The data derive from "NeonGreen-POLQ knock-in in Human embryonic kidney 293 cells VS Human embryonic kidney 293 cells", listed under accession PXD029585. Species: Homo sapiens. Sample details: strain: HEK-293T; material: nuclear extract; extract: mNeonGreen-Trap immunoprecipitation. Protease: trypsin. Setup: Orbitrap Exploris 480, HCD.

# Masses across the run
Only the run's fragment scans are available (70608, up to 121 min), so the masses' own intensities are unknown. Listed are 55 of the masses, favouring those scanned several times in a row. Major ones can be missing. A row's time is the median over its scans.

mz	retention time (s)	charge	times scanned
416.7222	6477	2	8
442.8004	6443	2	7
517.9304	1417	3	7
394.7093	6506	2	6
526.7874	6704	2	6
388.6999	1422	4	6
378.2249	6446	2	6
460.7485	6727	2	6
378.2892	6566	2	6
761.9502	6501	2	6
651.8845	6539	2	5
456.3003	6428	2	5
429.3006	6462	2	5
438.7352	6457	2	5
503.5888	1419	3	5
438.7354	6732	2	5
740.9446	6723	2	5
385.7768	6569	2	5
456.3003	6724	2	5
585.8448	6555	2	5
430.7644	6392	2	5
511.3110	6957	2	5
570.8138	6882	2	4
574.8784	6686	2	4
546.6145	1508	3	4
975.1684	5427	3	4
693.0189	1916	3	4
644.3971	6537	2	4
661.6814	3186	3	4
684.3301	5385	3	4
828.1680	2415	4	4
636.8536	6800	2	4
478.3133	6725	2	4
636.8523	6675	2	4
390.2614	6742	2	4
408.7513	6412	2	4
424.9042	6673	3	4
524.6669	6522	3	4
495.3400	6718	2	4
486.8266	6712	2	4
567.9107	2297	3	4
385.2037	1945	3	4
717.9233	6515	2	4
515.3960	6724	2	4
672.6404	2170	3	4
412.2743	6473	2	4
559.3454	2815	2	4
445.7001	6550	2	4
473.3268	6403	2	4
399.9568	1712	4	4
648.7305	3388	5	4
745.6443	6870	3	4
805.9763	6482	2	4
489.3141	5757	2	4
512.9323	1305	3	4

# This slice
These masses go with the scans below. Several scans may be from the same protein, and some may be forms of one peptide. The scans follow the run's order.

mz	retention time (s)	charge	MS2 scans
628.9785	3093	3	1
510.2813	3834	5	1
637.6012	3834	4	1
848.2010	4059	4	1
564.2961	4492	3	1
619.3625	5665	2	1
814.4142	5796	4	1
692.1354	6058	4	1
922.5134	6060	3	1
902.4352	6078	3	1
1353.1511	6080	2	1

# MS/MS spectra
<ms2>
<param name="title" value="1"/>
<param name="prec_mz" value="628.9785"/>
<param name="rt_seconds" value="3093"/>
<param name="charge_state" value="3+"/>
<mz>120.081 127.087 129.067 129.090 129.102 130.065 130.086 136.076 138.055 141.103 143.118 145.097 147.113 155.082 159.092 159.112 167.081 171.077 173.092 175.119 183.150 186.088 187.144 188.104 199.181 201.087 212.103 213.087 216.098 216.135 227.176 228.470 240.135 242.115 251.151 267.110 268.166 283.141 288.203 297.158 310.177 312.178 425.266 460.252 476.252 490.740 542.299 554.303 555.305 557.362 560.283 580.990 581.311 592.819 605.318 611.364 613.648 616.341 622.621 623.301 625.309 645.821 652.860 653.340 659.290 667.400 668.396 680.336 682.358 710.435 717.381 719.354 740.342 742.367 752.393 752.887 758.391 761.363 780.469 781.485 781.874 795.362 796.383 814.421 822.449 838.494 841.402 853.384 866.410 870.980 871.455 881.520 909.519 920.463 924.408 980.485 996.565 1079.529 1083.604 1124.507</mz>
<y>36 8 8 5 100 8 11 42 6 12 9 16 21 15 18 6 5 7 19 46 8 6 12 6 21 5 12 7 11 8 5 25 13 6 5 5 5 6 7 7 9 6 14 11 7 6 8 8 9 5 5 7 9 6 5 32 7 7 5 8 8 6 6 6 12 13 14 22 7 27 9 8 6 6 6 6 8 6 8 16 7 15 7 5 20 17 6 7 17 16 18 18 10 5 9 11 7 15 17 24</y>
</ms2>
Assignments: y1 147.113, y2 310.177, y5 625.309, y6 740.342, y7 841.402, y10 1124.507, b2 173.092, y1-H2O 129.102, y1-NH3 130.086, b2-H2O 155.082, b3-H2O 268.166, a2 145.097, p-NH3^3 623.301, imm F 120.081, imm Y 136.076
Putative peptide: ATLAEKFPDATDSEVYK 90%
Source protein: Ras GTPase-activating-like protein IQGAP3 (IQGAP3, Q86VI3)

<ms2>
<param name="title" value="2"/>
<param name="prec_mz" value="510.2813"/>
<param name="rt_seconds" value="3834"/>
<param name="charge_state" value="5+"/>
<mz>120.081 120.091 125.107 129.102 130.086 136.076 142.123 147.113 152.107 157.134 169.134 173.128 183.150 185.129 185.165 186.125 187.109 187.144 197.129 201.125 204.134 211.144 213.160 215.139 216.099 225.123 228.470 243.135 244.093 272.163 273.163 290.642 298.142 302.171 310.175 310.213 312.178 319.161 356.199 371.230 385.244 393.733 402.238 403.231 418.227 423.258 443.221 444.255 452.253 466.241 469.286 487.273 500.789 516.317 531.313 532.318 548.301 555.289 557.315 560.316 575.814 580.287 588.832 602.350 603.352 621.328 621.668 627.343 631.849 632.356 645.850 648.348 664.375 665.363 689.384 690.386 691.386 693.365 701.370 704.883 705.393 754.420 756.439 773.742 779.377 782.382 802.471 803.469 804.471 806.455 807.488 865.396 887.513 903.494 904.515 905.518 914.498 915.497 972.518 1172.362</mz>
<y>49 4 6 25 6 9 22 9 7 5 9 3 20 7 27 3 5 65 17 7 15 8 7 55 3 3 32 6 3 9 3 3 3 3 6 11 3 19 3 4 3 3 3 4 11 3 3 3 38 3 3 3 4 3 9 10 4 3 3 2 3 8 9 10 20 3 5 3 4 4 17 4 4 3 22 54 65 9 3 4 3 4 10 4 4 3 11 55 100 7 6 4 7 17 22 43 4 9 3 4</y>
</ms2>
Assignments: y1 147.113, y2 310.175, y3 423.258, y4 560.316, y6 756.439, y8 972.518, y9^2 555.289, y11^2 648.348, y12^2 704.883, y13^2 754.420, y16^3 627.343, b2 213.160, y1-H2O 129.102, y1-NH3 130.086, a2 185.165, imm Y 136.076
Putative peptide: VIQDVLEDKVLSVHTDPVHLYK 90%
Source protein: Ras GTPase-activating-like protein IQGAP3 (IQGAP3, Q86VI3)
Likely co-fragmented peptide: LTLSALVDGK (2+), giving y2 204.134, b2 215.139, y3 319.161, y4 418.227, y5 531.313, y6 602.350, y7 689.384, y8 802.471

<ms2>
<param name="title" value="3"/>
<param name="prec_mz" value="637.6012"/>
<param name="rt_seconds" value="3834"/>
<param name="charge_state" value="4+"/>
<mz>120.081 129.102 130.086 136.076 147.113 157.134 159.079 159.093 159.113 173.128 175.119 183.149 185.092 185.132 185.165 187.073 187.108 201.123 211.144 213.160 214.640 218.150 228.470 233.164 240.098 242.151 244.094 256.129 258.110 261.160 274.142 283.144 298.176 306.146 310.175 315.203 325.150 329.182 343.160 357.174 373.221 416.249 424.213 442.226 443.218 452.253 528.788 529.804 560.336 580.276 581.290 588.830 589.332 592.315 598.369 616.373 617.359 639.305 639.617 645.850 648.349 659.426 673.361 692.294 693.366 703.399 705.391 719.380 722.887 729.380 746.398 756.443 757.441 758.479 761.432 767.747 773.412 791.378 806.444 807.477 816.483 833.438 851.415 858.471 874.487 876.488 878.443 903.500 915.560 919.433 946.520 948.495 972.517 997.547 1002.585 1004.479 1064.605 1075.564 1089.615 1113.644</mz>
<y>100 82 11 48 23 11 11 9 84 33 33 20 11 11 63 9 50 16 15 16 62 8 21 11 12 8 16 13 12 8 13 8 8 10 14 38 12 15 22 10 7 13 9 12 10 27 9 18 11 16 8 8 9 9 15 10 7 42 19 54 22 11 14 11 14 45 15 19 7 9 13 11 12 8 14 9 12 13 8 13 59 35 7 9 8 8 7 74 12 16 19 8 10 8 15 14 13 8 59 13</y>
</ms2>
Same neutral mass as scan 2, in a different charge state and at about the same time. The peaks in common include that scan's b2, y1, y2, y6 and y8.
Assignments: y1 147.113, y2 310.175, y6 756.443, y8 972.517, b2 213.160, y1-H2O 129.102, y1-NH3 130.086, a2 185.165, imm Y 136.076
Putative peptide: VIQDVLEDKVLSVHTDPVHLYK 90%
Source protein: Ras GTPase-activating-like protein IQGAP3 (IQGAP3, Q86VI3)

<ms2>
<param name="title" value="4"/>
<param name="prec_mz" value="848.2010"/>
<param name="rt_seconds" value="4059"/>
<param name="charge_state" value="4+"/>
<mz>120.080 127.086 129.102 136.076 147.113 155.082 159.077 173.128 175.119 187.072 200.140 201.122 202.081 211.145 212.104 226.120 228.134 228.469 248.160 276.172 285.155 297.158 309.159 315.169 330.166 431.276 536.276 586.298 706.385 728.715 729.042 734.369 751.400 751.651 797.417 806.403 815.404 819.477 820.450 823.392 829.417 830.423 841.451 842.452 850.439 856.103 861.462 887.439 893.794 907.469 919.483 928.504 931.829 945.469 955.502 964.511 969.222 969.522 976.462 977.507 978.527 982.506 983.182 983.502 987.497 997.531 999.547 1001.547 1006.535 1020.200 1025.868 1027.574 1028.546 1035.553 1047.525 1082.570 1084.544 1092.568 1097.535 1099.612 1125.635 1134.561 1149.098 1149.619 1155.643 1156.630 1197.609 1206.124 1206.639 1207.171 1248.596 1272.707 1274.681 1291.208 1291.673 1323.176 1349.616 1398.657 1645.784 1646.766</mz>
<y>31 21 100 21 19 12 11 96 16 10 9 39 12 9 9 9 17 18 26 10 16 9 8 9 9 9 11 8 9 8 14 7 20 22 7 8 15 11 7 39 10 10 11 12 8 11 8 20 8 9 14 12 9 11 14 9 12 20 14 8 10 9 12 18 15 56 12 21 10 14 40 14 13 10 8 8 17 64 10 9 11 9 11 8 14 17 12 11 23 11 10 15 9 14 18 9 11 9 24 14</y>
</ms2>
Assignments: y1 147.113, y2 248.160, y6 734.369, y8 976.462, y9 1047.525, y10 1134.561, y11 1248.596, y15 1645.784, y15^2 823.392, y16^2 887.439, y18^2 987.497, y20^2 1092.568, y20^3 728.715, y21^2 1149.098, y23^3 842.452, y24^2 1291.673, y24^3 861.462, y27^3 969.522, b2 201.122, b3 330.166, b10 978.527, b12 1206.639, y1-H2O 129.102, y22-H2O^2 1197.609, a2 173.128, internal-NLG 285.155, internal-PPN 309.159, y20^3 M+1 729.042
Putative peptide: SIEGPPNLGIN(deam)LPLSIKPATQNSANQNKEDTK 45%; SIEGPPNLGINLPLSIKPATQNSANQNKEDTK as its M+1 isotope 40%
Either deamidation, or the instrument picked a heavier isotope.
Source protein: Zinc finger protein 532 (ZNF532, Q9HCE3)

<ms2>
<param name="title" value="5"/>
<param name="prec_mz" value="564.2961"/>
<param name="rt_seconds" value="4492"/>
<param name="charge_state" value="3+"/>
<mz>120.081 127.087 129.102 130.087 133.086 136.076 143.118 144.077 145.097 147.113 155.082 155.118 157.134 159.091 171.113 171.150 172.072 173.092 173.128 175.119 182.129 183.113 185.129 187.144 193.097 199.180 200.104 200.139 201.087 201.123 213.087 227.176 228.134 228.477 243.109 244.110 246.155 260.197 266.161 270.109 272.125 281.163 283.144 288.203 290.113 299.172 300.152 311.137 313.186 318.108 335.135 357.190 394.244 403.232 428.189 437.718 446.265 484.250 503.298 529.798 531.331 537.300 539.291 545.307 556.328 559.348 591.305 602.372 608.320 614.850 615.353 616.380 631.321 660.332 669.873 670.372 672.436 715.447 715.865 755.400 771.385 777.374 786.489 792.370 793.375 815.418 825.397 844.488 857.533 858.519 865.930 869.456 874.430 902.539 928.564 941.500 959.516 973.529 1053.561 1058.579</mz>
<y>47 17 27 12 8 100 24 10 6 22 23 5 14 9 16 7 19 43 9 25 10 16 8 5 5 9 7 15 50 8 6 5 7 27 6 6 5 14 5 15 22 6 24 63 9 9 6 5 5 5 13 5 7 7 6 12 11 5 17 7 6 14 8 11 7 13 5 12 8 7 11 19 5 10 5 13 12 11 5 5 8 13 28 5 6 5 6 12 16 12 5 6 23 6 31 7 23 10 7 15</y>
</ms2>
Assignments: y1 175.119, y2 288.203, y3 403.232, y4 531.331, y5 602.372, y6 715.447, y7 844.488, y8 959.516, y9 1058.579, y9^2 529.798, y11^2 614.850, b2 172.072, b3 335.135, y8-H2O 941.500, y12-H2O^2 669.873, y12-NH3^2 670.372, b3-NH3 318.108, a2 144.077, internal-QGL 299.172, imm Y 136.076, y11^2 M+1 615.353
Putative peptide: NGYQGLVDELAKDIR 99%
Source protein: Ras GTPase-activating-like protein IQGAP3 (IQGAP3, Q86VI3)
Likely co-fragmented peptide: AEAAGLIGWLK (2+), giving y1 147.113, b2 201.087, y2 260.197, b3 272.125, y4 503.298, y5 616.380, y7 786.489, b9 869.456, y9 928.564

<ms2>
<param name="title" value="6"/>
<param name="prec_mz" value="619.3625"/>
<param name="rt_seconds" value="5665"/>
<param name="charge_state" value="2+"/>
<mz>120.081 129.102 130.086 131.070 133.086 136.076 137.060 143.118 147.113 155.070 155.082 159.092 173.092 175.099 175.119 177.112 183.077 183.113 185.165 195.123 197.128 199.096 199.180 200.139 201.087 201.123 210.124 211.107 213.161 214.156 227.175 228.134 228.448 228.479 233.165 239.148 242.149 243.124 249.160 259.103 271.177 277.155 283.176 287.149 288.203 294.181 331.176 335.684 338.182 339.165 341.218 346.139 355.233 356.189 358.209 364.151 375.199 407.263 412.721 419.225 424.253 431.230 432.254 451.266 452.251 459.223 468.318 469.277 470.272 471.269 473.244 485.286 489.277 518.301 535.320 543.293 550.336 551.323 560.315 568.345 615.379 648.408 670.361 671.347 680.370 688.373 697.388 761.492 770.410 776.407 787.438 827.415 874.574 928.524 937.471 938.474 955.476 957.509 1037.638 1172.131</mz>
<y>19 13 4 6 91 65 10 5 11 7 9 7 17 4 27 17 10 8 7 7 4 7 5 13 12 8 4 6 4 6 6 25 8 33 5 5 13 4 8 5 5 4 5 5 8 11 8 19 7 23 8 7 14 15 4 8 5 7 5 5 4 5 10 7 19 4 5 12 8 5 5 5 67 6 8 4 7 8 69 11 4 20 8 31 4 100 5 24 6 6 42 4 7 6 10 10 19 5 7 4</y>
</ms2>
Assignments: y1 147.113, y2 294.181, y3 407.263, y4 535.320, y5 648.408, y6 761.492, y7 874.574, y8 1037.638, b2 201.087, b3 364.151, y1-H2O 129.102, y1-NH3 130.086, y2-NH3 277.155, y4-NH3 518.301, b2-H2O 183.077, b3-H2O 346.139, b4-H2O 459.223, a2 173.092, imm F 120.081, imm Y 136.076
Putative peptide: EAYLLLQLFK 99%
Source protein: Ras GTPase-activating-like protein IQGAP3 (IQGAP3, Q86VI3)

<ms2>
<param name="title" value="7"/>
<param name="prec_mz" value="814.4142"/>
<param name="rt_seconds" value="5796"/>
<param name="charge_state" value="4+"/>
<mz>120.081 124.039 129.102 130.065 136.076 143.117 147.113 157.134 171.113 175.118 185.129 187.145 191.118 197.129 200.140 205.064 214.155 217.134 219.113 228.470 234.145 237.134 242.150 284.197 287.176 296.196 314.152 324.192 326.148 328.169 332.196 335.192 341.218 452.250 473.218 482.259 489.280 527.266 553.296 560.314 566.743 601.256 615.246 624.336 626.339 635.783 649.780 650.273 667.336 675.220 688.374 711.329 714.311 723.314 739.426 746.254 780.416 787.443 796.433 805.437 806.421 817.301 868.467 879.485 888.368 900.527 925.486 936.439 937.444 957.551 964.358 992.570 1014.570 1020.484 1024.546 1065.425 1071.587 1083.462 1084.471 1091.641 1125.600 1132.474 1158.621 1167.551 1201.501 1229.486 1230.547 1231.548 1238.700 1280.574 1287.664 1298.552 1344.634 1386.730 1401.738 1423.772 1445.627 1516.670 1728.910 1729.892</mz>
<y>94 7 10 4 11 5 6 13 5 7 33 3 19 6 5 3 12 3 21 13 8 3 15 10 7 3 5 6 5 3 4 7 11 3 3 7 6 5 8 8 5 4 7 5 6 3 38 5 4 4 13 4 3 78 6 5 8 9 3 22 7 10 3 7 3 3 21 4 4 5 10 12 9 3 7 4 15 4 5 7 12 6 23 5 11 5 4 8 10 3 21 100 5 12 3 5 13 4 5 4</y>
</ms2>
Assignments: y1 175.118, y4 527.266, y5 626.339, y6 739.426, y7 868.467, y8 925.486, y9 1024.546, y10 1125.600, y11 1238.700, y12 1401.738, y15 1728.910, b2 219.113, a2 191.118, internal-AVA 242.150, internal-PMV 328.169, internal-VAVA 341.218, imm F 120.081, imm Y 136.076
Putative peptide: FAVDEYSDMVAVAKPMVYITVGELVNTHR 90%
Source protein: Ras GTPase-activating-like protein IQGAP3 (IQGAP3, Q86VI3)
Likely co-fragmented peptide: GM(ox)GGAFVLVLYDEIK (2+), giving y1 147.113, b2 205.064, y6 780.416, y7 879.485, y8 992.570, y9 1091.641

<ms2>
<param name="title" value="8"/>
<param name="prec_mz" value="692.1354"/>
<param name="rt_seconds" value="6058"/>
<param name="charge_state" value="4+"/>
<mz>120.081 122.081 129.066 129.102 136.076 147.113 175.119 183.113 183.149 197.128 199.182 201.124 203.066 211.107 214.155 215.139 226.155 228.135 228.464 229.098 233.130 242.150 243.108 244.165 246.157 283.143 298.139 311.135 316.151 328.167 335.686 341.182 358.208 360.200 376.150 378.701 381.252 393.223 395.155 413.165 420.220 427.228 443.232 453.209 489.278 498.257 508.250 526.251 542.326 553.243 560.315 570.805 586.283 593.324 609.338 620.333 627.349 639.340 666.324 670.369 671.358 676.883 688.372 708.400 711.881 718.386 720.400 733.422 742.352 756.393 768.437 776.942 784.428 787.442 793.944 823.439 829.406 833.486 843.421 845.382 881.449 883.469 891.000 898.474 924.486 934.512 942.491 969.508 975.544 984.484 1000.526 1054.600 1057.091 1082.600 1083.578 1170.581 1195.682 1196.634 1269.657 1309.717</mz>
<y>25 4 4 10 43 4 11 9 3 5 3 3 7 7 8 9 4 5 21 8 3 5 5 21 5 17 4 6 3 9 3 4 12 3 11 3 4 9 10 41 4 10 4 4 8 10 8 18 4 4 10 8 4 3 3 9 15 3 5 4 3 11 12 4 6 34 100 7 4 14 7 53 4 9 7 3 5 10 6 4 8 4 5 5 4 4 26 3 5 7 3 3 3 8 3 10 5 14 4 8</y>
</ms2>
Assignments: y1 175.119, y4 420.220, y6 620.333, y7 733.422, y9 975.544, y15^2 793.944, b2 242.150, y7-H2O^2 358.208, y13-NH3^2 708.400, b15-NH3^2 823.439, a2 214.155, imm F 120.081
Putative peptide: QLLADIIQFHPGDTLKEILSLSASR 90%
Source protein: Ras GTPase-activating-like protein IQGAP3 (IQGAP3, Q86VI3)

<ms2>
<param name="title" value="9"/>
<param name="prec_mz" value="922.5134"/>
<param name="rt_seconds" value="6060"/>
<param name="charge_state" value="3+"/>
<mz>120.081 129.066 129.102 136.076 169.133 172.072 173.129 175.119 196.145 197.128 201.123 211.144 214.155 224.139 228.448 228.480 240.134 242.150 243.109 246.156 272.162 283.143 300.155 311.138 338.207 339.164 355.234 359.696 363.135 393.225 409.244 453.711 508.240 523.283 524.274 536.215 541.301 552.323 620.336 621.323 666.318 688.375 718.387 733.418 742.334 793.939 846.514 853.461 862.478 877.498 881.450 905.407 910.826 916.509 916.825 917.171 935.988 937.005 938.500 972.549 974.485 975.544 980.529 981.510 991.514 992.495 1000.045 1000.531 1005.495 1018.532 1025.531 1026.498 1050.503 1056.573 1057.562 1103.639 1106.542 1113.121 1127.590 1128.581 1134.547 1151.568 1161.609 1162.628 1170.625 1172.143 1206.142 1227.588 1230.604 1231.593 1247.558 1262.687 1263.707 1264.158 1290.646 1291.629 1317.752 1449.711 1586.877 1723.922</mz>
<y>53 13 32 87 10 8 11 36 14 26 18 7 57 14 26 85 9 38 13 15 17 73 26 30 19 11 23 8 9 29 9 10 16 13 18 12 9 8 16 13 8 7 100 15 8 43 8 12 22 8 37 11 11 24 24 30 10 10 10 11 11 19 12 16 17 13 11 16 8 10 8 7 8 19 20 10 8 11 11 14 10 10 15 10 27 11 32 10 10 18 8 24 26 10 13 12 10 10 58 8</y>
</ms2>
Same neutral mass as scan 8, in a different charge state and at about the same time. The peaks in common include that scan's b2, y1, y6, y7, y9 and y15^2.
Assignments: y1 175.119, y6 620.336, y7 733.418, y8 846.514, y9 975.544, y10 1103.639, y10^2 552.323, y12 1317.752, y15 1586.877, y15^2 793.939, y16 1723.922, y16^2 862.478, y17^2 935.988, y18^2 1000.045, y19^2 1056.573, y20^2 1113.121, y21^2 1170.625, y22^2 1206.142, y23^2 1262.687, b2 242.150, b3 355.234, b5 541.301, y16-H2O^2 853.461, y18-NH3^2 991.514, y21-H2O^2 1161.609, b2-H2O 224.139, b3-NH3 338.207, b4-NH3 409.244, b5-H2O 523.283, b5-NH3 524.274, b8-H2O 877.498, b10-NH3 1162.628, a2 214.155, p-H2O^3 916.509, p-NH3^3 916.825, internal-LSA 272.162, internal-LAD 300.155, imm F 120.081
Putative peptide: QLLADIIQFHPGDTLKEILSLSASR 99%
Source protein: Ras GTPase-activating-like protein IQGAP3 (IQGAP3, Q86VI3)

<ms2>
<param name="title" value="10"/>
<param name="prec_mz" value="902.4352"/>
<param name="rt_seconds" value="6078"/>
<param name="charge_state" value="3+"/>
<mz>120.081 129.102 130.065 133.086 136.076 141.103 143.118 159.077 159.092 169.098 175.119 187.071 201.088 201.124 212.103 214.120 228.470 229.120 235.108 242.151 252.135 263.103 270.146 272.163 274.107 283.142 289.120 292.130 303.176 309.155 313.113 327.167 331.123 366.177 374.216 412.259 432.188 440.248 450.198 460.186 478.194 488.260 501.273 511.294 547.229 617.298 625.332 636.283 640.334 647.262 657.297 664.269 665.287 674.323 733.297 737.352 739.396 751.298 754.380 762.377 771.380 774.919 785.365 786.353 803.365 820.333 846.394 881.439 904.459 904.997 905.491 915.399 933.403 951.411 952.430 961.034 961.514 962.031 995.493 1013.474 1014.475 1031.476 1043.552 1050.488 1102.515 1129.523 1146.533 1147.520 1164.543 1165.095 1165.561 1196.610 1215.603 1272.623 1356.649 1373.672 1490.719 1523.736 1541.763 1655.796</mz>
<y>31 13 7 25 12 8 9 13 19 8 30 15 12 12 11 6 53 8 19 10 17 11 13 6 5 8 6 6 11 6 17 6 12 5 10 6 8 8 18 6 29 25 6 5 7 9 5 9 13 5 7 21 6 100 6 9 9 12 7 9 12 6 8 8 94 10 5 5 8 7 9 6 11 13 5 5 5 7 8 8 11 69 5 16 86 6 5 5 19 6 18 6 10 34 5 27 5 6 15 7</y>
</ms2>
Assignments: y1 175.119, y2 303.176, y3 374.216, y4 488.260, y5 617.298, y5^2 309.155, y6 674.323, y7 803.365, y9 1031.476, y10 1102.515, y11 1215.603, y12 1272.623, y13 1373.672, y15 1541.763, y15^2 771.380, y16 1655.796, b2 187.071, b3 274.107, b4 331.123, b5 478.194, b6 664.269, b7 751.298, b9 951.411, b10 1050.488, b11 1164.543, b15 1490.719, y6-NH3 657.297, y7-H2O 785.365, y9-H2O 1013.474, y13-NH3 1356.649, y15-H2O 1523.736, y15-H2O^2 762.377, b4-H2O 313.113, b5-H2O 460.186, b7-H2O 733.297, b8-H2O 820.333, b9-H2O 933.403, b11-H2O 1146.533, b11-NH3 1147.520, a2 159.077, a5 450.198, a6 636.283, internal-PA-CO 141.103, internal-PA 169.098, internal-AE 201.088, internal-SL 201.124, internal-NP 212.103, internal-VN 214.120, internal-EV 229.120, internal-GLA 242.151, internal-PAT-H2O 252.135, internal-PAT 270.146, internal-TGL 272.163, internal-NPA 283.142, internal-SGF 292.130, internal-PATG 327.167, internal-PATGL 440.248, imm F 120.081, imm W 159.092
Putative peptide: DASGFWSSLVNPATGLAEVEGENAQR 99%
Source protein: Ras GTPase-activating-like protein IQGAP3 (IQGAP3, Q86VI3)

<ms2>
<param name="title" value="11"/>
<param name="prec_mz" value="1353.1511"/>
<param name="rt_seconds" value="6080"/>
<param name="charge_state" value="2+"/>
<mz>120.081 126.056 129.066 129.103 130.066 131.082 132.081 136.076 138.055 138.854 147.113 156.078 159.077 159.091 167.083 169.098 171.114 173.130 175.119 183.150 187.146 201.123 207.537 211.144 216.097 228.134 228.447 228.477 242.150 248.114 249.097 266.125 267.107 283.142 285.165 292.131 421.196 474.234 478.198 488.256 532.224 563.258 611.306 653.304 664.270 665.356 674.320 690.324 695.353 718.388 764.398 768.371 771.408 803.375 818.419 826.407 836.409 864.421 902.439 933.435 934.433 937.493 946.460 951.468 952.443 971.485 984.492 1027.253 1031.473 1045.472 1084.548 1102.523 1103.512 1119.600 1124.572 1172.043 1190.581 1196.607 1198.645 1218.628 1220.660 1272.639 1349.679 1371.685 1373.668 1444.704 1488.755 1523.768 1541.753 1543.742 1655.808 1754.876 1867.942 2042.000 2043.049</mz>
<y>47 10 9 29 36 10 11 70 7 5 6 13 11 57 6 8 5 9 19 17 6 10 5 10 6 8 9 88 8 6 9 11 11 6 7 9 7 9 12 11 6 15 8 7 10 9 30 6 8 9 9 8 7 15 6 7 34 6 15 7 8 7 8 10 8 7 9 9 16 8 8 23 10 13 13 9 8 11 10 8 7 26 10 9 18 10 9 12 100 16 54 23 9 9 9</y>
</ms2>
Same neutral mass as scan 10, at another charge and at about the same time. The peaks in common include that scan's y6, y7, y9, y10, y12, y13, y15 and y16.
Assignments: y1 175.119, y4 488.256, y6 674.320, y7 803.375, y8 902.439, y9 1031.473, y10 1102.523, y12 1272.639, y13 1373.668, y14 1444.704, y15 1541.753, y16 1655.808, y17 1754.876, y18 1867.942, y20 2042.000, b5 478.198, b6 664.270, y2-H2O 285.165, y15-H2O 1523.768, a2 159.077, internal-ASG 216.097, internal-GLA 242.150, internal-NPA 283.142, internal-SGF 292.131, internal-WSSL 474.234, imm F 120.081, imm W 159.091
Putative peptide: DASGFWSSLVNPATGLAEVEGENAQR 90%
Source protein: Ras GTPase-activating-like protein IQGAP3 (IQGAP3, Q86VI3)

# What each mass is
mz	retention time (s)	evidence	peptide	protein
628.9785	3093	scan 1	ATLAEKFPDATDSEVYK	IQGAP3
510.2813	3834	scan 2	VIQDVLEDKVLSVHTDPVHLYK	IQGAP3
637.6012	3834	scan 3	VIQDVLEDKVLSVHTDPVHLYK	IQGAP3
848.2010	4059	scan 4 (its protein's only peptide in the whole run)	SIEGPPNLGIN(deam)LPLSIKPATQNSANQNKEDTK (uncertain)	ZNF532 (rests on one peptide)
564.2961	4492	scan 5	NGYQGLVDELAKDIR	IQGAP3
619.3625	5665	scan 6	EAYLLLQLFK	IQGAP3
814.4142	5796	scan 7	FAVDEYSDMVAVAKPMVYITVGELVNTHR	IQGAP3
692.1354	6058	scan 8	QLLADIIQFHPGDTLKEILSLSASR	IQGAP3
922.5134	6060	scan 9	QLLADIIQFHPGDTLKEILSLSASR	IQGAP3
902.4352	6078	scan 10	DASGFWSSLVNPATGLAEVEGENAQR	IQGAP3
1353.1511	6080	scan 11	DASGFWSSLVNPATGLAEVEGENAQR	IQGAP3

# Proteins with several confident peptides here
- Scans 1, 2, 3, 5, 6, 7, 8, 9, 10 and 11: 7 peptides of Ras GTPase-activating-like protein IQGAP3 (IQGAP3, Q86VI3). These scans cover residues 458-483, 1002-1011, 1059-1080, 1153-1169, 1263-1291, 1371-1395 and 1457-1471 of its 1631 residues.